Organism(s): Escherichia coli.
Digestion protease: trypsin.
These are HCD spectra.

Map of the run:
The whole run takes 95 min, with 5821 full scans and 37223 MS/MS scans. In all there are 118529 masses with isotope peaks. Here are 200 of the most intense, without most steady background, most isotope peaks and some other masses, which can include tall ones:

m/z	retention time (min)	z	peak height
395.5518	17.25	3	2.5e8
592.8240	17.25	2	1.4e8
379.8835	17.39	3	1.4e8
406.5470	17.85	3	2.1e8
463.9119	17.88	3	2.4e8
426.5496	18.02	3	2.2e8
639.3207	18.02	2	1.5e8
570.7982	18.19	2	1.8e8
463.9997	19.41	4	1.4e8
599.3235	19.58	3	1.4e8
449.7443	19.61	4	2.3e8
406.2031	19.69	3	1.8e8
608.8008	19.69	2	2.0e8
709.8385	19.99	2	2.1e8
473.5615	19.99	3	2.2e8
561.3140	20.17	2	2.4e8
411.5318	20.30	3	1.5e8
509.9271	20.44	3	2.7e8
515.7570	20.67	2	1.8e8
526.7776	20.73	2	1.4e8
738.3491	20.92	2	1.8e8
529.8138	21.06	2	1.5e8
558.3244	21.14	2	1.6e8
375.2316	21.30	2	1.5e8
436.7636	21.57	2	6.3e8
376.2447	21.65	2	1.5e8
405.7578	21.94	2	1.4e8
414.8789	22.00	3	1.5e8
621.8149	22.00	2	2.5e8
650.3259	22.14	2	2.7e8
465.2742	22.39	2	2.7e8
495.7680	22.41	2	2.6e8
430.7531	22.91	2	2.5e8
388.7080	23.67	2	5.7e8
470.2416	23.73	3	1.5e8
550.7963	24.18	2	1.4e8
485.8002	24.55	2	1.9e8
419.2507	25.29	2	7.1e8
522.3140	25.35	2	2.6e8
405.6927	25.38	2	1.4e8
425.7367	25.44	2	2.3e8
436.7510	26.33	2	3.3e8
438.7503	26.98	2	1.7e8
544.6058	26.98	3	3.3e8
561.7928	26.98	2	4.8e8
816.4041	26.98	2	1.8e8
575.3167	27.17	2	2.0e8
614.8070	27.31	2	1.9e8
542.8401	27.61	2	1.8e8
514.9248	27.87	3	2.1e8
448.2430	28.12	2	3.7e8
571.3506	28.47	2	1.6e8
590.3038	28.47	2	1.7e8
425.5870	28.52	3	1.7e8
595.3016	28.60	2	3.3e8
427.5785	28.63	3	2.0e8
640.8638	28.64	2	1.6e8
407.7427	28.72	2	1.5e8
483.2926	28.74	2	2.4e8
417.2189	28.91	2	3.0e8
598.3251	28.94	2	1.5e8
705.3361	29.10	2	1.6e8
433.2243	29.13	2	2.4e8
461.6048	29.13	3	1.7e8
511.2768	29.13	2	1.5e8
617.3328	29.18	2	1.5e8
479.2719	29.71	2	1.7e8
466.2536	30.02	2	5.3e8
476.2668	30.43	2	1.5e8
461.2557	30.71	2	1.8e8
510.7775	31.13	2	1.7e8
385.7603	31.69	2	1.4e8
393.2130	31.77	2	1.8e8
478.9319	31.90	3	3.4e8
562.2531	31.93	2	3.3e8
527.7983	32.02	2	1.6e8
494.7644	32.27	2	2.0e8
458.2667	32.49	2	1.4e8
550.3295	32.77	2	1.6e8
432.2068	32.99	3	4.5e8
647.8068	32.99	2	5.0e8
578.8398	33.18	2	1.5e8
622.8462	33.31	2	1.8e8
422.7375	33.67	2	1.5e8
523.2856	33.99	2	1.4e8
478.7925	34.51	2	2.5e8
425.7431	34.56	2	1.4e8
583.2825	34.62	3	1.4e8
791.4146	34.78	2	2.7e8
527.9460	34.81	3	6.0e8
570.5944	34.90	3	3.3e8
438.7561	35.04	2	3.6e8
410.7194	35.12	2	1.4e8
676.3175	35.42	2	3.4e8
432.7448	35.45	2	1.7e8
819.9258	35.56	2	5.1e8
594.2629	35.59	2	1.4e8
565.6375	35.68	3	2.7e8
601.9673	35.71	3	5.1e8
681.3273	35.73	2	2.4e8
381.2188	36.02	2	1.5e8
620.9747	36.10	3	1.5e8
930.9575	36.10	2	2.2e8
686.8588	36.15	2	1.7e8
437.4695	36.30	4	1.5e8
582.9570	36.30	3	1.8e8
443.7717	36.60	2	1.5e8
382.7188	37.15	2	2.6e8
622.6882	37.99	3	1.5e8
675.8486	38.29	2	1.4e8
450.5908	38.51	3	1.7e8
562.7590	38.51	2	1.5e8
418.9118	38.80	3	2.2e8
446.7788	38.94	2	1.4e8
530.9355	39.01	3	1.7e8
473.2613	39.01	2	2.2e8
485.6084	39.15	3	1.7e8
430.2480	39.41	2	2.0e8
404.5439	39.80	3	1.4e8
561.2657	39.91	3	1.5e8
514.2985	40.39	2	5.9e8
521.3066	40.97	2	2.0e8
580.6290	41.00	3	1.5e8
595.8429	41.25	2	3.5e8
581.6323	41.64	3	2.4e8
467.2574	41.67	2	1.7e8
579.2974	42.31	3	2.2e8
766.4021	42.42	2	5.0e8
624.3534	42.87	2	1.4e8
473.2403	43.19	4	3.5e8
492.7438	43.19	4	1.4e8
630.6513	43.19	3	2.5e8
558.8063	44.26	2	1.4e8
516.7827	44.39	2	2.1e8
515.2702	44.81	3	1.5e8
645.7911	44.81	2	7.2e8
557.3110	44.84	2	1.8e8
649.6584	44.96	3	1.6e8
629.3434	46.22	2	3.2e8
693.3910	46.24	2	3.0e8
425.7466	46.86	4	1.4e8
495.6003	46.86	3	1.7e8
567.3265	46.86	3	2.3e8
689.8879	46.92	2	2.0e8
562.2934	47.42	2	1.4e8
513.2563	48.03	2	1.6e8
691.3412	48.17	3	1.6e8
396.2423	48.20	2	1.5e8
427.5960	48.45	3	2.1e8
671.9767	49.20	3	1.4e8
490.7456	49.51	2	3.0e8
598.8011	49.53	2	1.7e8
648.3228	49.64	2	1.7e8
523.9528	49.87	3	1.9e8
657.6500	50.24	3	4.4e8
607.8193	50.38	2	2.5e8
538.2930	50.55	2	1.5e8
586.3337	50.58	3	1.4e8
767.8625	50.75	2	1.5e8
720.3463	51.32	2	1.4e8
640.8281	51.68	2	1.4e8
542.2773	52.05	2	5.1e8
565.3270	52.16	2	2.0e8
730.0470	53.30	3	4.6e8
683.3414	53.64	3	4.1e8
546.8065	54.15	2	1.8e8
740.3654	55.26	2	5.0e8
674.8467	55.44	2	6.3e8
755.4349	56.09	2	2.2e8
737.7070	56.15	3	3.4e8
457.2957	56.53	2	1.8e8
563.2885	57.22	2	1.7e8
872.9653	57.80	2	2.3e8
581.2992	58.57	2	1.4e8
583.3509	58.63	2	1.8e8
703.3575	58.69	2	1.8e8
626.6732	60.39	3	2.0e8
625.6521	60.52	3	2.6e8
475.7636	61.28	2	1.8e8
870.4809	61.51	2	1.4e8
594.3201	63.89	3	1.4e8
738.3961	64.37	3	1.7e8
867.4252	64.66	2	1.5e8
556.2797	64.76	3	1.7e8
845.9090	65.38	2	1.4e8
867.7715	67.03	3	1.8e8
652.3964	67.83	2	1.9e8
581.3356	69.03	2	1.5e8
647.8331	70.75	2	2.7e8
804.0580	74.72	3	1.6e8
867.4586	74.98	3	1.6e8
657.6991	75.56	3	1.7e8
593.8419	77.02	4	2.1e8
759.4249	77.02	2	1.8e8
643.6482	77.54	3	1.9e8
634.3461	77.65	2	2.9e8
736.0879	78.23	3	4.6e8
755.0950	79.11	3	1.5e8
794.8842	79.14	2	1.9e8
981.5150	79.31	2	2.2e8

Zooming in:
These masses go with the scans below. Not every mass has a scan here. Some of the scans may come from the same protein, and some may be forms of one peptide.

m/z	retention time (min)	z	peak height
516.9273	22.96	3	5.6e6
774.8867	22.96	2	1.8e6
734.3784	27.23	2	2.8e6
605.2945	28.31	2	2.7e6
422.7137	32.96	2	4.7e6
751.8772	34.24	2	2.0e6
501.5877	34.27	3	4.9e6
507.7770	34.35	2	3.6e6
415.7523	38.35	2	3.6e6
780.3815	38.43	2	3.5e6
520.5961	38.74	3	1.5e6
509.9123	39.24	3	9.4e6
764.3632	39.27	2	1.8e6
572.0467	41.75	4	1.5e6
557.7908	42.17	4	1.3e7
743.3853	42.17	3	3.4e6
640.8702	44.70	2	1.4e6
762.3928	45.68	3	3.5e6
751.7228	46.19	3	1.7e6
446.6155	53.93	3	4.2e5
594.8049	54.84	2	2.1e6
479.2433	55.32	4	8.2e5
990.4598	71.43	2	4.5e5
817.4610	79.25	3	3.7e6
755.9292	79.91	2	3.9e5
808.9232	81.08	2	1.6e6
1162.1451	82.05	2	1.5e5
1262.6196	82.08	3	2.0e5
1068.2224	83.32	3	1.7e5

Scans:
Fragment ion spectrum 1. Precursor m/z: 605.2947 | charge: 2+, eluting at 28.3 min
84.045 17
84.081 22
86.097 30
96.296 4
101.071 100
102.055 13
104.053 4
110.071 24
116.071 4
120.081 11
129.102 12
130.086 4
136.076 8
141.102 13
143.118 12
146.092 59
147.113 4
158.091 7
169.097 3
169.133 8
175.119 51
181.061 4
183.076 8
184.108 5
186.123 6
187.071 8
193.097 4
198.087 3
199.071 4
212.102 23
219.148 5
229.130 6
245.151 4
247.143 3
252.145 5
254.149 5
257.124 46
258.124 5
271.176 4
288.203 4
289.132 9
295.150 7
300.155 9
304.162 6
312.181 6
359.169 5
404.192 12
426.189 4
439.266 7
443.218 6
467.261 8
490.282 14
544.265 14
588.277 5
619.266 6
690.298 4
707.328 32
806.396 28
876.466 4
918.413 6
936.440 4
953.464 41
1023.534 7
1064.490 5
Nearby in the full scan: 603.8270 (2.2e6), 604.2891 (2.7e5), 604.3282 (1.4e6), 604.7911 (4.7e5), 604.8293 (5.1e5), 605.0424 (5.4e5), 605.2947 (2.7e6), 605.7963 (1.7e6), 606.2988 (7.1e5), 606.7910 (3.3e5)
Rank 1: [Carbamidomethyl]-AQFVYTMHR - moderate, 75%
Peak labels: a1 at 101.071 | y1 at 175.119 | b2 at 257.124 | y7 at 953.464 | y5 at 707.328 | y6 at 806.396 | immonium H at 110.071 | immonium Q-NH3 at 84.045 | y4 at 544.265 | b3 at 404.192 | immonium F at 120.081 | immonium Y at 136.076 | y1-NH3 at 158.091 | y2-NH3 at 295.150 | y3 at 443.218 | a2 at 229.130 | internal FV-CO at 219.148 | y8-NH3 at 1064.490 | y3-NH3 at 426.189 | y7-NH3 at 936.440 | immonium M at 104.053 | y5-NH3 at 690.298 | internal FV at 247.143

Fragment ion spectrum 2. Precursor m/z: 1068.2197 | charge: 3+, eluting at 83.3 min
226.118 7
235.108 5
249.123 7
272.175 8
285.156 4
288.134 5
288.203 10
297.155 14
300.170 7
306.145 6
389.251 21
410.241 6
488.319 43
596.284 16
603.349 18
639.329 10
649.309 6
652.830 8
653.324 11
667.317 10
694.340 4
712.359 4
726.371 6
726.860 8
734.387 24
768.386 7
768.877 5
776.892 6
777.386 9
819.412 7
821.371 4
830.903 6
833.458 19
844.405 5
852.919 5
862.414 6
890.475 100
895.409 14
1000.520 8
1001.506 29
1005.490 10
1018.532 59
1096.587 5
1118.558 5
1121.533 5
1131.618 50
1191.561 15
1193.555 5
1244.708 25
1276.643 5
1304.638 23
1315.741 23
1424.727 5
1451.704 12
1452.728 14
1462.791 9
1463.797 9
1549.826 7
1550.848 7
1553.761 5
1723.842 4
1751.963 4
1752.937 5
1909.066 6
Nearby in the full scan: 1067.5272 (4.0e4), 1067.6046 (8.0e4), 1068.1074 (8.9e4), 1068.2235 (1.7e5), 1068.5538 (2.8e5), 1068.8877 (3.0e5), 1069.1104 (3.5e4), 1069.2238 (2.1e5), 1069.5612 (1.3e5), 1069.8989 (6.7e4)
Rank 1: WLETHPMPQALFTTSFALLQGVMDVTLR - very high, 99%
Peak labels: y8 at 890.475 | y9 at 1018.532 | y10 at 1131.618 | y4 at 488.319 | y9-NH3 at 1001.506 | y11 at 1244.708 | y6 at 734.387 | y12 at 1315.741 | b11 at 1304.638 | y3 at 389.251 | y7 at 833.458 | y5 at 603.349 | b10 2+ at 596.284 | b10 at 1191.561 | internal PQA at 297.155 | b7 at 895.409 | b12 at 1451.704 | b5 at 667.317 | y2 at 288.203 | a5 at 639.329 | y13 iso1 at 1463.797 | y13 at 1462.791 | b11 2+ at 652.830 | y9-H2O at 1000.520 | a2 at 272.175 | y14 at 1549.826 | internal PQ at 226.118 | internal FT at 249.123 | b13-NH3 2+ at 768.386 | b2 at 300.170 | b15-NH3 2+ at 862.414 | b12 2+ at 726.371 | internal SFA at 306.145 | internal PQAL at 410.241 | b5-H2O at 649.309 | b13 2+ at 776.892 | internal SF at 235.108 | internal SFA-H2O at 288.134 | a11 at 1276.643 | y16 at 1751.963 | b15-NH3 at 1723.842 | internal QGV at 285.156

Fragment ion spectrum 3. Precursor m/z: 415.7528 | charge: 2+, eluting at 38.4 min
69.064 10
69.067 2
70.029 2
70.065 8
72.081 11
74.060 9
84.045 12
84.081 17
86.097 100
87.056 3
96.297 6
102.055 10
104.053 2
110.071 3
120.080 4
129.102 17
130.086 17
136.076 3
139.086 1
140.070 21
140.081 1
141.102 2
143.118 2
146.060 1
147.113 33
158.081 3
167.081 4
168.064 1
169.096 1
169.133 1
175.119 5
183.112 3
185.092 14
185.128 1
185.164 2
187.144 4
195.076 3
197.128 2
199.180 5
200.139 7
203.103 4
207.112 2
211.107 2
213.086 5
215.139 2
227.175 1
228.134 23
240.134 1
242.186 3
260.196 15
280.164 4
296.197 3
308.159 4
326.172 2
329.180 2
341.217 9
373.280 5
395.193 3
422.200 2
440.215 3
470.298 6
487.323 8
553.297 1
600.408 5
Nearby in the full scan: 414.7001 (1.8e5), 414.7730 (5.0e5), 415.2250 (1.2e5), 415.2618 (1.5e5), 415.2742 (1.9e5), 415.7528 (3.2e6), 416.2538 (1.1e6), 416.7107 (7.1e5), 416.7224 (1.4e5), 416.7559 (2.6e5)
Rank 1: ETLNLLK - very high, 98%
Peak labels: immonium L/I at 86.097 | y1 at 147.113 | internal LN at 228.134 | y1-NH3 at 130.086 | y1-H2O at 129.102 | immonium K-NH3 at 84.081 | y2 at 260.196 | immonium E-H2O at 84.045 | a1 at 102.055 | internal LNL at 341.217 | immonium T at 74.060 | y4 at 487.323 | internal LN-CO at 200.139 | y4-NH3 at 470.298 | b2-H2O at 213.086 | y3 at 373.280 | internal LL-CO at 199.180 | y5 at 600.408 | a2 at 203.103 | internal TL-CO at 187.144 | immonium N at 87.056 | b4-H2O at 440.215 | y2-H2O at 242.186 | internal TL at 215.139 | internal TLN at 329.180 | b3-H2O at 326.172 | internal TL-H2O at 197.128 | b5-H2O at 553.297 | internal LL at 227.175

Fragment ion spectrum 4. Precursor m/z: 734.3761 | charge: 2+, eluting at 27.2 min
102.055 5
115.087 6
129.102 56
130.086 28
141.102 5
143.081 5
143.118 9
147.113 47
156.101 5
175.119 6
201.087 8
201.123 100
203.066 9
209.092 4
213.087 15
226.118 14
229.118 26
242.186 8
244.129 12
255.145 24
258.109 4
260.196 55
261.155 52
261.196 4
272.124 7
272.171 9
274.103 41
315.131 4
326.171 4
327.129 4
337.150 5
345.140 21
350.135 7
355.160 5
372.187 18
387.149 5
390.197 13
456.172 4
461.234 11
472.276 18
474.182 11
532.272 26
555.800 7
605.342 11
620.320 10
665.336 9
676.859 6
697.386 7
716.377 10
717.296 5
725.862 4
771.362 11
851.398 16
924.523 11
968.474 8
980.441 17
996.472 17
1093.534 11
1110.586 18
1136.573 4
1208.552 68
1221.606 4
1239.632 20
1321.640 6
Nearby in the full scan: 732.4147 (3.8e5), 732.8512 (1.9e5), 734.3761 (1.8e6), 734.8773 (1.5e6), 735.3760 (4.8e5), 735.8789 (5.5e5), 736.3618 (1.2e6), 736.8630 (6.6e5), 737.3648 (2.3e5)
Rank 1: DIEGEARPQPDIK - very high, 99%
Peak labels: a2 at 201.123 | b11 at 1208.552 | y1-H2O at 129.102 | y2 at 260.196 | y1 at 147.113 | y1-NH3 at 130.086 | b2 at 229.118 | y11 at 1239.632 | y10 at 1110.586 | y4 at 472.276 | b9 at 996.472 | internal PD at 213.087 | internal PQ at 226.118 | b7 at 771.362 | b10 at 1093.534 | y8 at 924.523 | y11 2+ at 620.320 | internal EA at 201.087 | y2-H2O at 242.186 | a9 at 968.474 | y10 2+ at 555.800 | y6 at 697.386 | b12 at 1321.640 | y12 2+ at 676.859 | internal EGEA at 387.149 | immonium E at 102.055 | internal PDI at 326.171 | precursor-NH3 2+ at 725.862 | internal GEA at 258.109

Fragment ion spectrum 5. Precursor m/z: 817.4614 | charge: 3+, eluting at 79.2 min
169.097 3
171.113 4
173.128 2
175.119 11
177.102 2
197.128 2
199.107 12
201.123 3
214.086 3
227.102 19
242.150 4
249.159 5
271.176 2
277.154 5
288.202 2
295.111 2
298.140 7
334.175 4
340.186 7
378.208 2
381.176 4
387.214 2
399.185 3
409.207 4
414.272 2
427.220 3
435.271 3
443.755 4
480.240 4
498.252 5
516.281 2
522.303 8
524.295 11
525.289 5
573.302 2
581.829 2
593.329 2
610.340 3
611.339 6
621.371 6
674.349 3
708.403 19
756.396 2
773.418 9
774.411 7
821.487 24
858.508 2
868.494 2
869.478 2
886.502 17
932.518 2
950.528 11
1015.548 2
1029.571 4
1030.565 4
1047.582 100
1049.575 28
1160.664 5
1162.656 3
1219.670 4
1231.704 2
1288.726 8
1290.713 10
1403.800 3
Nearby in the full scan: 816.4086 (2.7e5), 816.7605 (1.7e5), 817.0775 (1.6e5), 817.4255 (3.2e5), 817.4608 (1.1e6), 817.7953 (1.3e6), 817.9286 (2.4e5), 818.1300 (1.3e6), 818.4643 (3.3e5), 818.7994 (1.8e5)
Rank 1: KFPAETVLYLGALPELSVSFLR - very high, 99%
Peak labels: y9 at 1047.582 | b9 at 1049.575 | y7 at 821.487 | internal PE at 227.102 | y6 at 708.403 | b8 at 886.502 | internal PE-CO at 199.107 | y9 2+ at 524.295 | y8 at 950.528 | y1 at 175.119 | b12 at 1290.713 | b7 at 773.418 | y4 at 522.303 | y12 at 1288.726 | internal LPE at 340.186 | internal PAE at 298.140 | y5 at 621.371 | internal PAETVL at 611.339 | internal PAETV at 498.252 | internal LY-CO at 249.159 | y10 at 1160.664 | b9 2+ at 525.289 | internal LY at 277.154 | b11 at 1219.670 | y9-NH3 at 1030.565 | internal LGA at 242.150 | y9-H2O at 1029.571 | internal LG at 171.113 | b8 2+ at 443.755 | internal YLG at 334.175 | internal PAET at 399.185 | y3 at 435.271 | b10 at 1162.656 | internal TV at 201.123 | internal PA at 169.097 | b13 at 1403.800 | internal PELS at 427.220 | b11 2+ at 610.340 | b6 at 674.349 | y11 at 1231.704 | y2 at 288.202 | b7 2+ at 387.214 | internal TV-CO at 173.128 | b7-NH3 at 756.396 | a8 at 858.508 | b10 2+ at 581.829 | b7-H2O 2+ at 378.208 | y2-NH3 at 271.176 | b9-H2O 2+ at 516.281 | y8-H2O at 932.518 | b8-NH3 at 869.478 | b8-H2O at 868.494 | b5 at 573.302

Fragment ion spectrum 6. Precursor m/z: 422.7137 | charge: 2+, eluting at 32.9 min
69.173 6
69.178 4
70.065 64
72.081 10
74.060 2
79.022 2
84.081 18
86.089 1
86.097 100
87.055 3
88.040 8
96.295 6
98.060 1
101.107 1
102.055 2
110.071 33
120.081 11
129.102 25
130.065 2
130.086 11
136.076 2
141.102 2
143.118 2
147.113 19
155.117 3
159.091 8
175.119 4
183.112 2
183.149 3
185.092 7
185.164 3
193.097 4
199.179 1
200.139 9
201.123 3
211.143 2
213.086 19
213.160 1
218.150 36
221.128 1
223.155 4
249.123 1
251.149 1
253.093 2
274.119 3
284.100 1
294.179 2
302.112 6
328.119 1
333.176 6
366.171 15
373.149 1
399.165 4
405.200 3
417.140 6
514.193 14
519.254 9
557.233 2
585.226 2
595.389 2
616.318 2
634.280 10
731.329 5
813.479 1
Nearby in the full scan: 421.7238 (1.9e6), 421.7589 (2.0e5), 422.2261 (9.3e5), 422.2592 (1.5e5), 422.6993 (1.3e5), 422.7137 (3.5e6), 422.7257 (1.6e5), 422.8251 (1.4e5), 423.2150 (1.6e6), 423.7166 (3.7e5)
Rank 1: LPDWDAK - very high, 99%
Peak labels: immonium L/I at 86.097 | immonium P at 70.065 | y2 at 218.150 | y1-H2O at 129.102 | y1 at 147.113 | internal PD at 213.086 | immonium K-NH3 at 84.081 | y6 2+ at 366.171 | internal PDWD at 514.193 | y1-NH3 at 130.086 | y5 at 634.280 | y4 at 519.254 | y2-H2O at 200.139 | immonium W at 159.091 | immonium D at 88.040 | internal PD-CO at 185.092 | y3 at 333.176 | internal DW at 302.112 | internal DWD at 417.140 | y6 at 731.329 | internal PDW at 399.165 | a2 at 183.149 | y2-NH3 at 201.123 | internal DW-CO at 274.119 | internal PDWDA at 585.226 | b2 at 211.143 | internal WDA at 373.149 | immonium K at 101.107

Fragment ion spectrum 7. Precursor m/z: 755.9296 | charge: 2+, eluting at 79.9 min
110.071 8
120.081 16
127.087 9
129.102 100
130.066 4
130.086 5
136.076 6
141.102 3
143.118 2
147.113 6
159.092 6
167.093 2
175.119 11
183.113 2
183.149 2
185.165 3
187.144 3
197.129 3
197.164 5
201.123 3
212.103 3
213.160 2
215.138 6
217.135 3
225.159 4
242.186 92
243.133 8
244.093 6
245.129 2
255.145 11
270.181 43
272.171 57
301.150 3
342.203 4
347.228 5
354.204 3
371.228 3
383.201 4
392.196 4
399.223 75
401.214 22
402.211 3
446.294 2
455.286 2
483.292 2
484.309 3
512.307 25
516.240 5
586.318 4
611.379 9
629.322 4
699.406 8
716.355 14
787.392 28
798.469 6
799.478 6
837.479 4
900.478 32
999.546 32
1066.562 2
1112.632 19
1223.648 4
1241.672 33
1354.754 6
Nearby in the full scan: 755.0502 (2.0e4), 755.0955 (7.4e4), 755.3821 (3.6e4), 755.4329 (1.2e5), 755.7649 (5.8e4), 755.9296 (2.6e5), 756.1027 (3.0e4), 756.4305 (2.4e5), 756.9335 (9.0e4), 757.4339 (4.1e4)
Rank 1: [Carbamidomethyl]-VLEIVLASLDEPR - high, 85%
Peak labels: a1 at 129.102 | a2 at 242.186 | b3 at 399.223 | y2 at 272.171 | b2 at 270.181 | y11 at 1241.672 | y9 at 999.546 | y8 at 900.478 | y7 at 787.392 | b4 at 512.307 | y3 at 401.214 | y10 at 1112.632 | y6 at 716.355 | y1 at 175.119 | y2-NH3 at 255.145 | b5 at 611.379 | internal LE at 243.133 | internal LE-CO at 215.138 | y12 at 1354.754 | y4 at 516.240 | internal EIV at 342.203 | y3-H2O at 383.201 | y5 at 629.322 | a4 at 484.309 | internal IV-CO at 185.165 | internal SL at 201.123 | a3 at 371.228 | internal LEIV at 455.286 | internal IV at 213.160 | internal SL-H2O at 183.113

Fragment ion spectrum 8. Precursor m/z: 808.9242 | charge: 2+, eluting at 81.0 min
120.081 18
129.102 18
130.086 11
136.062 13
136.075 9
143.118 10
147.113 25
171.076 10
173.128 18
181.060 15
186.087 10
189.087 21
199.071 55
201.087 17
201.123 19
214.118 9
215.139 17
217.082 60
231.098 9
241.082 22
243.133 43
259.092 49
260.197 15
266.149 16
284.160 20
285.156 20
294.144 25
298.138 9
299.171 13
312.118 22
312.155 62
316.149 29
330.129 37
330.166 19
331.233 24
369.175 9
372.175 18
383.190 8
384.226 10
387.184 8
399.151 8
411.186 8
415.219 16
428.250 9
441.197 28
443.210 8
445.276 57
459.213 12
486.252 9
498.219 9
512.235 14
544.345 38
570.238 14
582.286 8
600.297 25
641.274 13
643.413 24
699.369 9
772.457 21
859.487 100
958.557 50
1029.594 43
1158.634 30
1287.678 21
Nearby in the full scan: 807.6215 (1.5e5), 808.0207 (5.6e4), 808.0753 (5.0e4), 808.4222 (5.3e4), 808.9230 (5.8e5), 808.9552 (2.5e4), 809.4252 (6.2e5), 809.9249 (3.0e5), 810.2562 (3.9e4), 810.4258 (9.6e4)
Rank 1: ESIEEAVSEVVNALK - very high, 99%
Peak labels: y8 at 859.487 | b3-H2O at 312.155 | b2 at 217.082 | y4 at 445.276 | b2-H2O at 199.071 | y9 at 958.557 | internal EE at 259.092 | internal IE at 243.133 | y10 at 1029.594 | y5 at 544.345 | internal EEA at 330.129 | y11 at 1158.634 | internal VSE at 316.149 | b4-H2O at 441.197 | y1 at 147.113 | y3 at 331.233 | y6 at 643.413 | internal EE-H2O at 241.082 | internal EEA-H2O at 312.118 | y12 at 1287.678 | y7 at 772.457 | a2 at 189.087 | internal VNA at 285.156 | b3 at 330.166 | internal SI at 201.123 | internal IEE at 372.175 | y1-H2O at 129.102 | internal SI-CO at 173.128 | internal IE-CO at 215.139 | internal EA at 201.087 | internal VSEV at 415.219 | y2 at 260.197 | b5-H2O at 570.238 | b6-H2O at 641.274 | internal NAL at 299.171 | b4 at 459.213 | y1-NH3 at 130.086 | internal VVNA at 384.226 | internal NA at 186.087 | y4-NH3 at 428.250 | internal VN at 214.118 | internal VSE-H2O at 298.138 | internal EE-CO at 231.098 | internal EAVS at 387.184 | internal IEEA at 443.210

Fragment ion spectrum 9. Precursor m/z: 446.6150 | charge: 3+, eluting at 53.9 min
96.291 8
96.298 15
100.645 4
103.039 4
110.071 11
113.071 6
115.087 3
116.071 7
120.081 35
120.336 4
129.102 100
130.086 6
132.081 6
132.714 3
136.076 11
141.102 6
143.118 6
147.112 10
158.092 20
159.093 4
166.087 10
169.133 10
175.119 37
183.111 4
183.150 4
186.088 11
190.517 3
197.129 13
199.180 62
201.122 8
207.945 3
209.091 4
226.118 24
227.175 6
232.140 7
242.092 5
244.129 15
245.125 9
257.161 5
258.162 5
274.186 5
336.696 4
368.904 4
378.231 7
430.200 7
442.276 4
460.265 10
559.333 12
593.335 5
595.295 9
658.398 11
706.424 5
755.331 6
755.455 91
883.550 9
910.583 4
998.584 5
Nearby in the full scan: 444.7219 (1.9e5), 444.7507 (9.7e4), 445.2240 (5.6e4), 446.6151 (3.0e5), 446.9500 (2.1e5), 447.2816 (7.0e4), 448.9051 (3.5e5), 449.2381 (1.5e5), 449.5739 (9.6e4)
Rank 1: LILDKPVVWVR - very high, 99%
Peak labels: y6 at 755.455 | a2 at 199.180 | y1 at 175.119 | y1-NH3 at 158.092 | internal DK at 244.129 | internal PV at 197.129 | y4 at 559.333 | y5 at 658.398 | internal PV-CO at 169.133 | y3 at 460.265 | y7 at 883.550 | y6 2+ at 378.231 | b2 at 227.175 | y8 at 998.584 | y2 at 274.186 | y2-NH3 at 257.161 | y7 2+ at 442.276 | immonium W at 159.093

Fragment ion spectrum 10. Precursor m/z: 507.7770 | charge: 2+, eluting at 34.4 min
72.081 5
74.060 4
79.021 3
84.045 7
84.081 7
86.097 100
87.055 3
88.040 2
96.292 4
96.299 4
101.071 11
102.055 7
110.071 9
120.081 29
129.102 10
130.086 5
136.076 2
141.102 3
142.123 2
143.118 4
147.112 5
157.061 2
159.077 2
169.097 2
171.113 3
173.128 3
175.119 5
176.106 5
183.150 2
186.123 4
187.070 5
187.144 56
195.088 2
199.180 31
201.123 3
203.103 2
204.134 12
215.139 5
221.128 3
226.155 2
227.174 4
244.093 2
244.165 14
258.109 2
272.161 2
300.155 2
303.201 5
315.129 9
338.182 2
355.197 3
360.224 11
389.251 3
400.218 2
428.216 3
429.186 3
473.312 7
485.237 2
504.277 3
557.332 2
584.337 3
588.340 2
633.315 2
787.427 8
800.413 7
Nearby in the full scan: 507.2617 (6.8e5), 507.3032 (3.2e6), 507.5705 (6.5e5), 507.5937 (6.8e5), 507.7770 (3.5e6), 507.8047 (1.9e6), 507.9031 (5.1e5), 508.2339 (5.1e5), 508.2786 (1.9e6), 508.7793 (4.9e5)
Rank 1: TLGADALEPK - very high, 99%
Peak labels: immonium L/I at 86.097 | a2 at 187.144 | y2 at 244.165 | y1-H2O at 129.102 | internal GADA at 315.129 | immonium E at 102.055 | immonium E-H2O at 84.045 | immonium K-NH3 at 84.081 | y8 at 800.413 | b2 at 215.139 | y1 at 147.112 | internal AD at 187.070 | y1-NH3 at 130.086 | internal LG-CO at 143.118 | a1 at 74.060 | y3-H2O at 355.197 | internal LG at 171.113 | b3 at 272.161 | internal GAD at 244.093 | y2-H2O at 226.155 | internal AD-CO at 159.077 | internal DAL at 300.155 | immonium D at 88.040 | internal ADA at 258.109 | y5 at 557.332

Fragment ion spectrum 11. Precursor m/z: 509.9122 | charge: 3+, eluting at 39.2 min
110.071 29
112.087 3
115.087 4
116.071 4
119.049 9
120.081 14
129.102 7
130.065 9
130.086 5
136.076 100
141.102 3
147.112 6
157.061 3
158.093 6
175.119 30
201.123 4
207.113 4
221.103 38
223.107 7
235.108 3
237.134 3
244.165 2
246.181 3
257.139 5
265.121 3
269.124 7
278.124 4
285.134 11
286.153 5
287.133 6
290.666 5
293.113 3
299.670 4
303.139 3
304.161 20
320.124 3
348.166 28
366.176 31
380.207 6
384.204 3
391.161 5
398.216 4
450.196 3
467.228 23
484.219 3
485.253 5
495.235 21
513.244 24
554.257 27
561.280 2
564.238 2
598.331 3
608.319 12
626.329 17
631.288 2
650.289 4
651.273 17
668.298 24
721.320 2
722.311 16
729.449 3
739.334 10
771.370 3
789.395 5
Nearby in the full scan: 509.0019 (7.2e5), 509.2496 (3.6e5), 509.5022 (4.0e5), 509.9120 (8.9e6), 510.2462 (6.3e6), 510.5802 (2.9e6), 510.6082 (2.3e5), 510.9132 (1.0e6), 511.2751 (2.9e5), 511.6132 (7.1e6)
Rank 1: EVHFLYANSYER - very high, 99%
Peak labels: immonium Y at 136.076 | b3 at 366.176 | y1 at 175.119 | immonium H at 110.071 | b3-H2O at 348.166 | y4 at 554.257 | y5 at 668.298 | b4 at 513.244 | y3 at 467.228 | b4-H2O at 495.235 | y2 at 304.161 | y5-NH3 at 651.273 | b5 at 626.329 | y6-NH3 at 722.311 | immonium F at 120.081 | b5-H2O at 608.319 | internal HF at 285.134 | y6 at 739.334 | y2-NH3 at 287.133 | y1-NH3 at 158.093 | a4 at 485.253 | internal HF-CO at 257.139 | y2-H2O at 286.153 | b6 at 789.395 | internal HFL at 398.216 | a2 at 201.123 | internal YA-CO at 207.113 | y5-H2O at 650.289 | internal YE at 293.113 | y3-NH3 at 450.196 | a5 at 598.331 | internal VHF at 384.204 | internal VH at 237.134 | immonium R-NH3 at 112.087 | internal YA at 235.108 | y6-H2O at 721.320 | internal HFLY at 561.280

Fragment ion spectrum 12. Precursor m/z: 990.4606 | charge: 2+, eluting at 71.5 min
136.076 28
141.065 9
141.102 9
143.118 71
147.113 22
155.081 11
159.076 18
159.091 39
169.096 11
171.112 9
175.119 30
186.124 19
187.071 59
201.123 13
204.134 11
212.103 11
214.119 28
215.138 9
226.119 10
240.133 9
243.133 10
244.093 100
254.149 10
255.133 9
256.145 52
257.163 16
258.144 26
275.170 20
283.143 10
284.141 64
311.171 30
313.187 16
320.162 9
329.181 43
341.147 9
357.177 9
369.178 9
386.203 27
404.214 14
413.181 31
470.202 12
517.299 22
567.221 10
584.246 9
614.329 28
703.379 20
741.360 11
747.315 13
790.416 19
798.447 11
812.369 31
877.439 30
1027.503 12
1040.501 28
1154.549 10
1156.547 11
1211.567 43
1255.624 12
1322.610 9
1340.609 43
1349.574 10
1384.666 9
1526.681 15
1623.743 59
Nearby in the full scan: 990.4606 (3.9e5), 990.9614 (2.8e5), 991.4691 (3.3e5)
Rank 1: GEGIPWEGNYSSWLEQK - very high, 99%
Peak labels: b3 at 244.093 | internal GI-CO at 143.118 | internal PW at 284.141 | b2 at 187.071 | y13 at 1623.743 | internal PW-CO at 256.145 | y11 at 1340.609 | a4 at 329.181 | y10 at 1211.567 | immonium W at 159.091 | y13 2+ at 812.369 | internal PWE at 413.181 | y7 at 877.439 | immonium Y at 136.076 | y8 at 1040.501 | y3-H2O at 386.203 | y2-NH3 at 258.144 | y4 at 517.299 | y1 at 147.113 | y5 at 703.379 | y2 at 275.170 | y6 at 790.416 | a2 at 159.076 | y12 at 1526.681 | y3 at 404.214 | internal PWEG at 470.202 | y9 at 1154.549 | internal LE at 243.133 | internal LE-CO at 215.138 | internal PWEGN at 584.246 | internal GI at 171.112 | y11-H2O at 1322.610 | b4 at 357.177

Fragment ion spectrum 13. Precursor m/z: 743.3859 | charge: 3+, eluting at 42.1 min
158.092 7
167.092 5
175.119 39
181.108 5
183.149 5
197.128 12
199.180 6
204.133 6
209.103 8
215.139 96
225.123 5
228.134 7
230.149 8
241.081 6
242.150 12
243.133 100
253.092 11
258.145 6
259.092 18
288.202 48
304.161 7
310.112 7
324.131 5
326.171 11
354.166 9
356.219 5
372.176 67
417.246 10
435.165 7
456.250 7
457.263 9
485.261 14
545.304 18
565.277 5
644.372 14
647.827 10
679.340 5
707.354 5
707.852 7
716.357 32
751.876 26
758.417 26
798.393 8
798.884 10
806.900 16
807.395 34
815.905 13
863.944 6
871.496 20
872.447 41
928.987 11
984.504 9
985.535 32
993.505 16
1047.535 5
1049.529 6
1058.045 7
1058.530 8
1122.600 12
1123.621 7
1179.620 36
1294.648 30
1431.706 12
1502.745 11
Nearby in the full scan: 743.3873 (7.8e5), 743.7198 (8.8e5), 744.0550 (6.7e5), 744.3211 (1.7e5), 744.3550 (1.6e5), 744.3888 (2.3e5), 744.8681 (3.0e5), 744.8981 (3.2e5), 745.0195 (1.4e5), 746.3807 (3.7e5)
Rank 1: LEEIIQAHDGHNLNVQLER - very high, 99%
Peak labels: b2 at 243.133 | a2 at 215.139 | b3 at 372.176 | y15 2+ at 872.447 | y1 at 175.119 | y10 at 1179.620 | y14-NH3 2+ at 807.395 | y8 at 985.535 | y12 2+ at 716.357 | y11 at 1294.648 | y6 at 758.417 | y13 2+ at 751.876 | y7 at 871.496 | internal EE at 259.092 | y4 at 545.304 | y14-H2O 2+ at 806.900 | y17 2+ at 993.505 | b4 at 485.261 | y5 at 644.372 | y14 2+ at 815.905 | y12 at 1431.706 | y9 at 1122.600 | internal IQ at 242.150 | y16 2+ at 928.987 | internal HD at 253.092 | y13 at 1502.745 | y3 at 417.246 | y11 2+ at 647.827 | a4 at 457.263 | y17-H2O 2+ at 984.504 | b3-H2O at 354.166 | internal AH at 209.103 | y2 at 304.161 | internal HDG at 310.112 | internal NL at 228.134 | y12-H2O 2+ iso1 at 707.852 | y1-NH3 at 158.092 | b9 at 1049.529 | internal EE-H2O at 241.081 | internal AHD at 324.131 | internal AH-CO at 181.108 | y12-H2O 2+ at 707.354 | internal EII at 356.219 | b2-H2O at 225.123

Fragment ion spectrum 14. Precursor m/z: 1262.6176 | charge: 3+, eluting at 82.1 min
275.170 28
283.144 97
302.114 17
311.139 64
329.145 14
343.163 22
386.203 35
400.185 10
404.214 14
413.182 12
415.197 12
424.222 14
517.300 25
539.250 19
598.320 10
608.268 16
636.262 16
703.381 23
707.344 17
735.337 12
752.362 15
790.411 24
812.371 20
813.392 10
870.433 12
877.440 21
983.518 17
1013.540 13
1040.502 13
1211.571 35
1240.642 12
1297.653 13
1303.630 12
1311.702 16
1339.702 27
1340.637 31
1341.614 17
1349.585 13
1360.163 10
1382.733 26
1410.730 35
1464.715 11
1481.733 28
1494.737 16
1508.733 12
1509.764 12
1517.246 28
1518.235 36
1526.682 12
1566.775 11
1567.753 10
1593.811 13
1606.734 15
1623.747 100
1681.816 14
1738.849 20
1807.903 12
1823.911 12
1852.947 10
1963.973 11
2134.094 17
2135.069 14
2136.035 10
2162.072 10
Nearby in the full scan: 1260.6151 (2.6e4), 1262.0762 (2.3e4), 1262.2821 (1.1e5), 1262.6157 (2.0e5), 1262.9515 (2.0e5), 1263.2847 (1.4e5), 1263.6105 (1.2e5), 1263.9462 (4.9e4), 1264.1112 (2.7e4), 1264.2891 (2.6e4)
Rank 1: YFLDNVAGWILELDRGEGIPWEGNYSSWLEQK selected as M+1 - very high, 99%
Peak labels: y13 at 1623.747 | a2 at 283.144 | b2 at 311.139 | y3-H2O at 386.203 | y10 at 1211.571 | y11 at 1340.637 | y2 at 275.170 | y25 2+ at 1481.733 | y26 2+ at 1517.246 | y4 at 517.300 | y6 at 790.411 | y5 at 703.381 | internal LDN at 343.163 | y7 at 877.440 | y13 2+ at 812.371 | b4 at 539.250 | a19 at 2134.094 | b5-NH3 at 636.262 | b6 at 752.362 | y13-NH3 at 1606.734 | y3 at 404.214 | b3 at 424.222 | internal DNV at 329.145 | y8 at 1040.502 | y26-NH3 2+ at 1508.733 | y12 at 1526.682 | internal PWE at 413.182 | y22 2+ at 1303.630 | b6-NH3 at 735.337 | y27 2+ at 1566.775 | y23 2+ at 1360.163 | b19 at 2162.072 | y18 at 2136.035 | internal DNVA at 400.185

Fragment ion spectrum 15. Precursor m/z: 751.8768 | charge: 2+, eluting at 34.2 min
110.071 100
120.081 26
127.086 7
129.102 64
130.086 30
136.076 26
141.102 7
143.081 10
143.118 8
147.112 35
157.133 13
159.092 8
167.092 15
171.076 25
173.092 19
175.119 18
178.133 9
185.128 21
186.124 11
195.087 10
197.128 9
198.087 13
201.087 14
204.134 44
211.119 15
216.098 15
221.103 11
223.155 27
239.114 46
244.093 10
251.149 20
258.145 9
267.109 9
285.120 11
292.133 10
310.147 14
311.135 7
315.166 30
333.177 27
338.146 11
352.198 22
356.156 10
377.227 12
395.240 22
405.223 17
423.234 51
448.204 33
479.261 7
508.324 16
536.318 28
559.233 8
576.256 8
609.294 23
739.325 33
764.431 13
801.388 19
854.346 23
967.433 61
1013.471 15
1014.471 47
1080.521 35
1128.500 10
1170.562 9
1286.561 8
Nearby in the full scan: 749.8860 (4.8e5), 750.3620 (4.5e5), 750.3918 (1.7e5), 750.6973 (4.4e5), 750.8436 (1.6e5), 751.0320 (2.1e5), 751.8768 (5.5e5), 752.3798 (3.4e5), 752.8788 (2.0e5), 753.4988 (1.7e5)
Rank 1: IATHILDYQDEGK - very high, 99%
Peak labels: immonium H at 110.071 | y1-H2O at 129.102 | y8 at 967.433 | b4 at 423.234 | internal TH at 239.114 | y2 at 204.134 | y1 at 147.112 | y9 at 1080.521 | y4 at 448.204 | y6 at 739.325 | y1-NH3 at 130.086 | y3-H2O at 315.166 | b5 at 536.318 | internal HI-CO at 223.155 | y3 at 333.177 | immonium Y at 136.076 | y10 2+ at 609.294 | y7 at 854.346 | internal THI at 352.198 | a4 at 395.240 | b2 at 185.128 | internal HI at 251.149 | internal AT at 173.092 | b4-H2O at 405.223 | a5 at 508.324 | internal QD-CO at 216.098 | internal TH-CO at 211.119 | b7 at 764.431 | a2 at 157.133 | y2-H2O at 186.124 | internal TH-H2O at 221.103 | internal QD at 244.093 | y5 at 576.256 | y5-NH3 at 559.233 | internal HILD at 479.261

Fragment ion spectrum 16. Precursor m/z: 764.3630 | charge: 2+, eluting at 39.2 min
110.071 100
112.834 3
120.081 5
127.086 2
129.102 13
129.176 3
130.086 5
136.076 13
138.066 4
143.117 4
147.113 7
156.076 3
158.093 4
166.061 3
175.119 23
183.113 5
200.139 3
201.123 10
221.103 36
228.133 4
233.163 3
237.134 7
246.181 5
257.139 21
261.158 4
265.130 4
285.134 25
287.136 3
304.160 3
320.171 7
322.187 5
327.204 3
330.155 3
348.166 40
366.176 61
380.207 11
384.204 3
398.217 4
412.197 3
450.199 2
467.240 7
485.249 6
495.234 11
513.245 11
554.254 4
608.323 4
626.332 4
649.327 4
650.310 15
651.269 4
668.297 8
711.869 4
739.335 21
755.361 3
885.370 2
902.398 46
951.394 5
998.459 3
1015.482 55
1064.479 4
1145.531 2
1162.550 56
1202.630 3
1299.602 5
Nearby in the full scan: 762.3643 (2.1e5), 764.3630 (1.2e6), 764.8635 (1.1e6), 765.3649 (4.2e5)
Same neutral mass as scan 11, at another charge and at about the same time. Recurring here: that scan's b3, b4, b5, y1, y2, y4, y5 and y6.
Rank 1: EVHFLYANSYER - very high, 99%
Peak labels: immonium H at 110.071 | b3 at 366.176 | y9 at 1162.550 | y8 at 1015.482 | y7 at 902.398 | b3-H2O at 348.166 | internal HF at 285.134 | y1 at 175.119 | internal HF-CO at 257.139 | y6 at 739.335 | y10 2+ at 650.310 | immonium Y at 136.076 | b4 at 513.245 | b4-H2O at 495.234 | a2 at 201.123 | y5 at 668.297 | internal VH at 237.134 | a4 at 485.249 | immonium F at 120.081 | y10 at 1299.602 | y4 at 554.254 | internal HFL at 398.217 | b5 at 626.332 | b5-H2O at 608.323 | y5-NH3 at 651.269 | y1-NH3 at 158.093 | internal FL at 261.158 | precursor-H2O 2+ at 755.361 | y2-NH3 at 287.136 | y2 at 304.160 | y8-NH3 at 998.459 | internal FL-CO at 233.163 | internal VHF at 384.204 | y7-NH3 at 885.370 | y3-NH3 at 450.199 | y9-NH3 at 1145.531

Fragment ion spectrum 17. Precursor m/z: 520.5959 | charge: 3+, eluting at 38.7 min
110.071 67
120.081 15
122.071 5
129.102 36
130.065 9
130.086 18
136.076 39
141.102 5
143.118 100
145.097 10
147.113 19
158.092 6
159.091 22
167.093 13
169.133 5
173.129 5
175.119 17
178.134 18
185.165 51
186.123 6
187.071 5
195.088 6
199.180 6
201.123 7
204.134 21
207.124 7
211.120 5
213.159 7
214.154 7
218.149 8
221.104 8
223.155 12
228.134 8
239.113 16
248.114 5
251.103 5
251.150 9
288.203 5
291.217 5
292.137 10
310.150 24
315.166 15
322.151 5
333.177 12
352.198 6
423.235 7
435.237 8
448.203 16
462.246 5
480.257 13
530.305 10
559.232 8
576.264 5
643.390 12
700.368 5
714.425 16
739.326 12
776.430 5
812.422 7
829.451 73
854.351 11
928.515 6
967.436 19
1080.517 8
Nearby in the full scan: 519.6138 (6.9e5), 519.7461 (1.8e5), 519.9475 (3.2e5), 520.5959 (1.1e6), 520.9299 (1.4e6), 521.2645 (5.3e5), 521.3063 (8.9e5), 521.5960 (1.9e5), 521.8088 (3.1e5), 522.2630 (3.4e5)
Against scan 15, this peptide measures about 57.03 Da heavier. The peaks in common include that scan's y2, y3, y4, y5, y6, y7, y8 and y9. Shifted by that mass: that scan's b4 to 480.257.
Rank 1: [Carbamidomethyl]-IATHILDYQDEGK - moderate, 65%; IATH[Carbamidomethyl]ILDYQDEGK - very low, 10%
The doubt is over which residue is modified.
Peak labels (top candidate): a1 at 143.118 | immonium H at 110.071 | immonium Y at 136.076 | y1-H2O at 129.102 | internal ATH at 310.150 | y2 at 204.134 | y1 at 147.113 | y8 at 967.436 | y1-NH3 at 130.086 | internal TH at 239.113 | y4 at 448.203 | y3-H2O at 315.166 | b4 at 480.257 | y3 2+ at 167.093 | y3 at 333.177 | internal HI-CO at 223.155 | y6 at 739.326 | y7 at 854.351 | internal HI at 251.150 | y9 at 1080.517 | internal TH-H2O at 221.104 | y5-NH3 at 559.232 | a2 at 214.154 | internal ATHI at 423.235 | internal THI at 352.198 | y2-H2O at 186.123 | b4-H2O at 462.246 | y5 at 576.264 | internal TH-CO at 211.120 | internal EG at 187.071

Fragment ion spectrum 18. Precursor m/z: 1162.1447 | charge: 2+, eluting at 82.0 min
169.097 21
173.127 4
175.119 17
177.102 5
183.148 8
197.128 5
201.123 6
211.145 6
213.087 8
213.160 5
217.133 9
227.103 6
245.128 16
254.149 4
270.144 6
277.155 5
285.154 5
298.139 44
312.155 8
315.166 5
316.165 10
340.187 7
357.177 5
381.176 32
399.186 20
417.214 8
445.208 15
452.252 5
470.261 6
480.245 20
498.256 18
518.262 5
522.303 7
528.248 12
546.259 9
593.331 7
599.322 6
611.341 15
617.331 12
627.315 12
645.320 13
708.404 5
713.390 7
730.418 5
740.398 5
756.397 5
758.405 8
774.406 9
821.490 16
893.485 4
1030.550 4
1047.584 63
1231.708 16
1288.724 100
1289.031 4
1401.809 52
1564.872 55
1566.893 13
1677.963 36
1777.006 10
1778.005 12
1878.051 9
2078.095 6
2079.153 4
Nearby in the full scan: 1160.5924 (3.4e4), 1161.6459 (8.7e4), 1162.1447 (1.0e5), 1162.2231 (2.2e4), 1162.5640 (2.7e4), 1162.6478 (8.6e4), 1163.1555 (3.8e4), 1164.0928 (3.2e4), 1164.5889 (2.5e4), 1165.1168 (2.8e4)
Rank 1: FPAETVLYLGALPELSVSFLR selected as M+1 - very high, 99%
Peak labels: y12 at 1288.724 | y9 at 1047.584 | y14 at 1564.872 | y13 at 1401.809 | internal PAE at 298.139 | y15 at 1677.963 | internal PA at 169.097 | internal PAET at 399.186 | internal PAETV at 498.256 | y1 at 175.119 | y7 at 821.490 | y11 at 1231.708 | b2 at 245.128 | b4 at 445.208 | internal PAETVL at 611.341 | b6 at 645.320 | y16 iso1 at 1778.005 | a6 at 617.331 | b6-H2O at 627.315 | b5-H2O at 528.248 | b3 at 316.165 | y16 at 1777.006 | b5 at 546.259 | y17 at 1878.051 | a2 at 217.133 | internal LP-CO at 183.148 | b7 at 758.405 | a4 at 417.214 | y4 at 522.303 | internal LPE at 340.187 | internal PE at 227.103 | internal TV at 201.123 | internal LP at 211.145 | y6 at 708.404 | internal LY at 277.155 | b7-H2O at 740.398 | a5 at 518.262 | internal VL at 213.160 | y9-NH3 at 1030.550 | internal TV-CO at 173.127

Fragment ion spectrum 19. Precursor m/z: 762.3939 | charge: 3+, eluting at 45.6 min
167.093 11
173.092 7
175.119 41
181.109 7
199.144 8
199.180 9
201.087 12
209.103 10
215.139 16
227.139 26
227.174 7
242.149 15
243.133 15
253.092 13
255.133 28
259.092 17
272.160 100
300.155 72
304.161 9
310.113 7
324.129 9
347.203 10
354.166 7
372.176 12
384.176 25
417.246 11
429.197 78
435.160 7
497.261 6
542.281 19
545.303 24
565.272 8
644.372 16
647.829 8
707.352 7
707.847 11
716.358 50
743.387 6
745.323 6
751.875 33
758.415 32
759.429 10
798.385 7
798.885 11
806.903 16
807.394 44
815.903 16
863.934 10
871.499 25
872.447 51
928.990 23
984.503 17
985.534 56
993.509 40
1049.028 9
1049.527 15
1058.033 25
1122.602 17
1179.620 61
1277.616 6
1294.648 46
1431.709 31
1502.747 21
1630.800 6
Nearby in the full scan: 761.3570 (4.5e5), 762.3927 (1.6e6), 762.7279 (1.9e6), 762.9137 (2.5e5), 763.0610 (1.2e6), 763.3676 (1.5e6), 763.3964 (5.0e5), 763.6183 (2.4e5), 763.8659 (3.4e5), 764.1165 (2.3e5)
Relative to scan 13, the neutral mass is about 57.02 Da heavier. The peaks in common include scan 13's y12, y12 2+, y13, y13 2+, y14 2+, y15 2+, y16 2+ and y17 2+. Shifted by that mass: scan 13's b2 to 300.155, b3 to 429.197, b4 to 542.281.
Rank 1: [Carbamidomethyl]-LEEIIQAHDGHNLNVQLER - moderate, 70%
Peak labels: a2 at 272.160 | b3 at 429.197 | b2 at 300.155 | y10 at 1179.620 | y8 at 985.534 | y15 2+ at 872.447 | y12 2+ at 716.358 | y11 at 1294.648 | y14-NH3 2+ at 807.394 | y1 at 175.119 | y17 2+ at 993.509 | y13 2+ at 751.875 | y6 at 758.415 | y12 at 1431.709 | y7 at 871.499 | y18 2+ at 1058.033 | y4 at 545.303 | y16 2+ at 928.990 | y13 at 1502.747 | b4 at 542.281 | internal EE at 259.092 | y9 at 1122.602 | y17-H2O 2+ at 984.503 | y5 at 644.372 | y14 2+ at 815.903 | y14-H2O 2+ at 806.903 | internal EI-CO at 215.139 | y18-NH3 2+ at 1049.527 | internal EI at 243.133 | internal IQ at 242.149 | internal HD at 253.092 | internal EEI at 372.176 | y12-H2O 2+ iso1 at 707.847 | y3 at 417.246 | y15-NH3 2+ at 863.934 | internal AH at 209.103 | internal AHD at 324.129 | y18-H2O 2+ at 1049.028 | internal II-CO at 199.180 | y2 at 304.161 | y11 2+ at 647.829 | internal II at 227.174 | internal AH-CO at 181.109 | internal EEI-H2O at 354.166 | internal HDG at 310.113 | y12-H2O 2+ at 707.352 | y14 at 1630.800 | y11-NH3 at 1277.616

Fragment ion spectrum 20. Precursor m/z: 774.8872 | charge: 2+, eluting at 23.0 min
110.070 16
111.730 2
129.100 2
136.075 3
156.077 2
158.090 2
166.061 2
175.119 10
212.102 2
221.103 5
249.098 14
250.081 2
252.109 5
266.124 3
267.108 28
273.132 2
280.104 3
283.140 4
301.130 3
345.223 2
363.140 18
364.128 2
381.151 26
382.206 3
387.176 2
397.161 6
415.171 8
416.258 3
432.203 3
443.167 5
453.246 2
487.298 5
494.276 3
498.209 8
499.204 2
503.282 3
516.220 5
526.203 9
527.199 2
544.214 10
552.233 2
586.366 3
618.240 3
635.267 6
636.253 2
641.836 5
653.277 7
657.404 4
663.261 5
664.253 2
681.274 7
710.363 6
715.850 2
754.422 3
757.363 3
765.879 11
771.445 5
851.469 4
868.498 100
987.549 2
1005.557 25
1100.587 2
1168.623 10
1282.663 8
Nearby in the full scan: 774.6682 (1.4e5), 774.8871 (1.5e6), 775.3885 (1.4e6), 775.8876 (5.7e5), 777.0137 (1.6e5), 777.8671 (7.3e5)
Rank 1: EHNYHPNAVAAGLR - very high, 99%
Peak labels: y9 at 868.498 | b2 at 267.108 | b3 at 381.151 | y10 at 1005.557 | b3-H2O at 363.140 | immonium H at 110.070 | b2-H2O at 249.098 | precursor-H2O 2+ at 765.879 | y11 at 1168.623 | b4 at 544.214 | y1 at 175.119 | b4-H2O at 526.203 | internal HNY at 415.171 | y12 at 1282.663 | b5 at 681.274 | a5 at 653.277 | y13 2+ at 710.363 | y12 2+ at 641.836 | a4 at 516.220 | y8 at 771.445 | b5-H2O at 663.261 | y5 at 487.298 | internal HN at 252.109 | internal PNA at 283.140 | y7 at 657.404 | y9-NH3 at 851.469 | immonium Y at 136.075 | y6 at 586.366 | y10 2+ at 503.282 | y8-NH3 at 754.422 | y4 at 416.258 | internal YH at 301.130 | internal PNAV at 382.206 | y3 at 345.223 | internal HNYH at 552.233 | b3-NH3 at 364.128 | y1-NH3 at 158.090 | b5-NH3 at 664.253 | internal PN at 212.102 | internal YH-CO at 273.132 | internal PNAVA at 453.246

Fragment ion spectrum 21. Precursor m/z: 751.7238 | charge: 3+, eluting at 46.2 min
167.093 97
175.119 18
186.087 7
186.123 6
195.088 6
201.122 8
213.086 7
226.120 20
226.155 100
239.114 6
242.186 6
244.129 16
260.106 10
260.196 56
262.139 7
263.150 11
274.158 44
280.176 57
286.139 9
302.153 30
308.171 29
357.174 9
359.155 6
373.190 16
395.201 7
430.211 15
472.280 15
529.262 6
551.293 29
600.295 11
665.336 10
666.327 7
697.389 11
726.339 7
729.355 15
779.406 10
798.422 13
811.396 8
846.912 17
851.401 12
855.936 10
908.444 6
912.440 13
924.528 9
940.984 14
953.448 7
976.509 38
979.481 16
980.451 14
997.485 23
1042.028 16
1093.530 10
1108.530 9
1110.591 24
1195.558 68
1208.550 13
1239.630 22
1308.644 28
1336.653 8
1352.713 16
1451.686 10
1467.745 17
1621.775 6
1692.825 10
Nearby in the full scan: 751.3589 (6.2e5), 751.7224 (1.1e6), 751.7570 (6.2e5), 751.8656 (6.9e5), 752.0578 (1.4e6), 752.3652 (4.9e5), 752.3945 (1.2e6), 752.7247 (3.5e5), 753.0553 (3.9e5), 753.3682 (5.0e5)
Relative to scan 4, the neutral mass is about 785.41 Da heavier. The peaks in common include that scan's y2, y4, y6, y8, y10 and y11.
Rank 1: [Carbamidomethyl]-IMAGIDKDIEGEARPQPDIK - high, 90%
Peak labels: y2 at 260.196 | a2 at 274.158 | y18 2+ at 976.509 | b2 at 302.153 | y10 at 1110.591 | b18 2+ at 997.485 | y11 at 1239.630 | y13 at 1467.745 | y19 2+ at 1042.028 | b3 at 373.190 | y12 at 1352.713 | y4 at 472.280 | b4 at 430.211 | y17 2+ at 940.984 | y14 2+ at 798.422 | y6 at 697.389 | internal MAG at 260.106 | y15 2+ at 855.936 | y8 at 924.528 | internal AGID at 357.174 | internal GID at 286.139 | y2-H2O at 242.186 | internal DKD at 359.155

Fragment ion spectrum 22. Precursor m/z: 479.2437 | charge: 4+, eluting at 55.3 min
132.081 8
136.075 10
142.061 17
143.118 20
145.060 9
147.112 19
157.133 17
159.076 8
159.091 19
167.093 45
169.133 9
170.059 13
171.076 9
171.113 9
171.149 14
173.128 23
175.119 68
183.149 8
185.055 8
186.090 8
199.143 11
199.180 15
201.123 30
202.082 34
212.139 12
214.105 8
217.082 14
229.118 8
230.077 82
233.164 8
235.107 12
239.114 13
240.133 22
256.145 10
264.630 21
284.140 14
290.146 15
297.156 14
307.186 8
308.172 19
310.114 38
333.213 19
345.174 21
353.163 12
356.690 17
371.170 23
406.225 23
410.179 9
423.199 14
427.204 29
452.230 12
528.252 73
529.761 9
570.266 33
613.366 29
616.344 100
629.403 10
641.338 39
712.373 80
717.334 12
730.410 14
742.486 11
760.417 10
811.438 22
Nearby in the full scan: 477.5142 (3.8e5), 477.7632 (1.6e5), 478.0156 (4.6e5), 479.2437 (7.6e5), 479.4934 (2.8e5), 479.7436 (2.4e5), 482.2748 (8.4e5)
Rank 1: [Carbamidomethyl]-FLHDFEGTVVAITHDR - low, 60%; FLH[Carbamidomethyl]DFEGTVVAITHDR - very low, 10%
The doubt is over which residue is modified.
Peak labels (top candidate): y6 at 712.373 | y4 at 528.252 | y1 at 175.119 | y5 at 641.338 | b4 at 570.266 | y3 at 427.204 | y7 2+ at 406.225 | y7 at 811.438 | y4 2+ at 264.630 | y6 2+ at 356.690 | y2 at 290.146 | b5 at 717.334 | y3-NH3 at 410.179 | y3 2+ at 214.105

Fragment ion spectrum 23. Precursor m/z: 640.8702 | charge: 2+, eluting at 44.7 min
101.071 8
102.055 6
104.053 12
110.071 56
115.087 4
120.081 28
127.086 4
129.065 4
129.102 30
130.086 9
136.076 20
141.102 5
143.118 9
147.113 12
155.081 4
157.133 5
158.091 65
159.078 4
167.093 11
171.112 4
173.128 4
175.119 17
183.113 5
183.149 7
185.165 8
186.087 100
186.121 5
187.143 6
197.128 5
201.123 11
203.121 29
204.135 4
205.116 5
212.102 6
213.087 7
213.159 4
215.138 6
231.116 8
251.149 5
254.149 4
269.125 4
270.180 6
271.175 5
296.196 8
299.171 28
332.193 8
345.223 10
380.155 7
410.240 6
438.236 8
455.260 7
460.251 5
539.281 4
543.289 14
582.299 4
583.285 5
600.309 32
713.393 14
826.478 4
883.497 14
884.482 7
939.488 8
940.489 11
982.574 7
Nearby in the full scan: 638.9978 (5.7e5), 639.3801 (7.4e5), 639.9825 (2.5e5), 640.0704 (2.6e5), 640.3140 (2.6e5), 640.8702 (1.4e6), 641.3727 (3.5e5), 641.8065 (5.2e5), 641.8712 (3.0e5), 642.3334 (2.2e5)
Rank 1: [Carbamidomethyl]-GAIVGIIGPNGAGK - moderate, 70%
Peak labels: b2 at 186.087 | a2 at 158.091 | y7 at 600.309 | y1-H2O at 129.102 | b3 at 299.171 | y6 at 543.289 | y8 at 713.393 | y10 at 883.497 | y1 at 147.113 | y1-NH3 at 130.086 | internal GI-CO at 143.118 | y4 at 332.193 | internal GA-CO at 101.071 | internal IV-CO at 185.165 | b5 at 455.260 | y11 at 982.574 | internal IVG at 270.180 | internal PN at 212.102 | y7-NH3 at 583.285 | a3 at 271.175 | y2-H2O at 186.121 | y2 at 204.135 | internal GPN at 269.125 | internal GP-CO at 127.086 | internal GI at 171.112 | internal GP at 155.081 | internal IV at 213.159 | y9 at 826.478 | internal GA at 129.065

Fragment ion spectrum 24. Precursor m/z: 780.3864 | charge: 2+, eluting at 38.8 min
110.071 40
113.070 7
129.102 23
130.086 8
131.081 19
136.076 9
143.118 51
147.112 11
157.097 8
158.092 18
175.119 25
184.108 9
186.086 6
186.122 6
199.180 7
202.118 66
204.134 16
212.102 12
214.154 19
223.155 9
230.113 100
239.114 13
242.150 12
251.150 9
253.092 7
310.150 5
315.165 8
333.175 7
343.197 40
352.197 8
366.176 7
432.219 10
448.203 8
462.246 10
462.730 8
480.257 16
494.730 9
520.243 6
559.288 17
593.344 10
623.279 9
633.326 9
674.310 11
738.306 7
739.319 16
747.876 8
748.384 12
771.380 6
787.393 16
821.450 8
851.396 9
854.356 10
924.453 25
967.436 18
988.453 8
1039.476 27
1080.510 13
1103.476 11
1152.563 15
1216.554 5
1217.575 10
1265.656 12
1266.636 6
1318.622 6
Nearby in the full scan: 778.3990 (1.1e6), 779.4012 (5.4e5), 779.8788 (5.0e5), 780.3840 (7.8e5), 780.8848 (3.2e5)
Against scan 15, the neutral mass is about 57.02 Da heavier. Shared peaks include scan 15's y1, y2, y3, y4, y6, y7, y8 and y9. Moved by the same mass: that scan's b2 to 242.150, b4 to 480.257, b5 to 593.344, b7 to 821.450.
Rank 1: [Carbamidomethyl]-IATHILDYQDEGK - moderate, 75%
Peak labels: a1 at 143.118 | b3 at 343.197 | immonium H at 110.071 | y1-H2O at 129.102 | a2 at 214.154 | y8 at 967.436 | y2 at 204.134 | y6 at 739.319 | b4 at 480.257 | y9 at 1080.510 | b2 at 242.150 | y1 at 147.112 | b5 at 593.344 | b4-H2O at 462.246 | y7 at 854.356 | y10 at 1217.575 | immonium Y at 136.076 | internal THI at 352.197 | y1-NH3 at 130.086 | y3-H2O at 315.165 | y4 at 448.203 | b7 at 821.450 | y3 at 333.175 | y2-H2O at 186.122 | internal LDYQ at 520.243 | y11 at 1318.622 | precursor-H2O 2+ at 771.380 | internal ATH at 310.150

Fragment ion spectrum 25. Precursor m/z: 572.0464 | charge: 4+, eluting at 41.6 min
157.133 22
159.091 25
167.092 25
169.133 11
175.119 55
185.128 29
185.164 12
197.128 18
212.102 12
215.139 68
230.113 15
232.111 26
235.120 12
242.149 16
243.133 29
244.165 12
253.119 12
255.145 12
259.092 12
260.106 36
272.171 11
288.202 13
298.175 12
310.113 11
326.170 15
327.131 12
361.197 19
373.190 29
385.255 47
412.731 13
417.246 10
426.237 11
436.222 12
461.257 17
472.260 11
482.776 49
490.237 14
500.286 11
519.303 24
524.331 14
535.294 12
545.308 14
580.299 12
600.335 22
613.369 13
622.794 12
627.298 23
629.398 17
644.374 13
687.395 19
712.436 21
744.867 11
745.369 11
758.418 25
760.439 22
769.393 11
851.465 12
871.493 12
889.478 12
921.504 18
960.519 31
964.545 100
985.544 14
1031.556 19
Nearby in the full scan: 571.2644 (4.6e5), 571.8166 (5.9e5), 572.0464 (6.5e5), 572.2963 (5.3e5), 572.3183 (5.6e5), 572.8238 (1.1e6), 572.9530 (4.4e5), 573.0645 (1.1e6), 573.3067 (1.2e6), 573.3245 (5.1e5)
Rank 1: LEEIIQAHDGH[Carbamidomethyl]NLNVQLER - very low, 35%; LEEIIQAH[Carbamidomethyl]DGHNLNVQLER - very low, 35%
The doubt is over which residue is modified.
Peak labels (top candidate): a2 at 215.139 | y1 at 175.119 | b2 at 243.133 | y6 at 758.418 | y8 at 985.544 | y4 at 545.308 | y5 at 644.374 | y7 at 871.493 | y12 2+ iso1 at 745.369 | y12 2+ at 744.867 | y3 at 417.246

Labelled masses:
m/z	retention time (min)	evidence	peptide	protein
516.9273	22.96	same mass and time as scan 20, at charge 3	EHNYHPNAVAAGLR	cra
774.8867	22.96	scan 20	EHNYHPNAVAAGLR	cra
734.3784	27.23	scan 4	DIEGEARPQPDIK	ettA
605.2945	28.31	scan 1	[Carbamidomethyl]-AQFVYTMHR (uncertain)	ettA, if the peptide is right
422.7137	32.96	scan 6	LPDWDAK	ettA
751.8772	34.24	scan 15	IATHILDYQDEGK	ettA
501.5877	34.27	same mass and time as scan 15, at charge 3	IATHILDYQDEGK	ettA
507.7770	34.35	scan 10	TLGADALEPK	ettA
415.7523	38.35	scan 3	ETLNLLK	yfgD
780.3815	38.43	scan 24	[Carbamidomethyl]-IATHILDYQDEGK (uncertain)	ettA, if the peptide is right
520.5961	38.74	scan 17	[Carbamidomethyl]-IATHILDYQDEGK (uncertain)	ettA, if the peptide is right
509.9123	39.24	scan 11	EVHFLYANSYER	cra
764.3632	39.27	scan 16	EVHFLYANSYER	cra
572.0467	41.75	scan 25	LEEIIQAHDGH[Carbamidomethyl]NLNVQLER (only a guess)	ettA, if the peptide is right
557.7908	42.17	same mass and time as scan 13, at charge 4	LEEIIQAHDGHNLNVQLER	ettA
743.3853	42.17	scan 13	LEEIIQAHDGHNLNVQLER	ettA
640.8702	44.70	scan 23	[Carbamidomethyl]-GAIVGIIGPNGAGK (uncertain)	ettA, if the peptide is right
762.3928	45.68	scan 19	[Carbamidomethyl]-LEEIIQAHDGHNLNVQLER (uncertain)	ettA, if the peptide is right
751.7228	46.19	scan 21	[Carbamidomethyl]-IMAGIDKDIEGEARPQPDIK	ettA
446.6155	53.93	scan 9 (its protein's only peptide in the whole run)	LILDKPVVWVR	ydbH (rests on one peptide)
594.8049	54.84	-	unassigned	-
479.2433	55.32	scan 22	[Carbamidomethyl]-FLHDFEGTVVAITHDR (uncertain)	ettA, if the peptide is right
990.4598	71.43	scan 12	GEGIPWEGNYSSWLEQK	ettA
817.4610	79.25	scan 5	KFPAETVLYLGALPELSVSFLR	cra
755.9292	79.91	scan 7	[Carbamidomethyl]-VLEIVLASLDEPR	cra
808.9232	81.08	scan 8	ESIEEAVSEVVNALK	ettA
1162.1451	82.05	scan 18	FPAETVLYLGALPELSVSFLR selected as M+1	cra
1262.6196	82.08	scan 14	YFLDNVAGWILELDRGEGIPWEGNYSSWLEQK selected as M+1	ettA
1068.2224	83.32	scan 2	WLETHPMPQALFTTSFALLQGVMDVTLR	cra

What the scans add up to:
- Scans 2, 5, 7, 11, 16, 18 and 20: 6 peptides of Catabolite repressor/activator (cra, P0ACP3). These scans cover residues 44-57, 176-197, 211-222, 232-259 and 300-312 of its 334 residues.
- Scans 4, 6, 8, 10, 12, 13, 14, 15 and 21: 9 peptides of Energy-dependent translational throttle protein EttA (ettA, P0A9W4). These scans cover residues 51-70, 88-102, 128-146, 153-159, 220-251, 507-519 and 537-546 of its 555 residues. Scans 1, 17, 19, 22, 23, 24 and 25 may belong here too.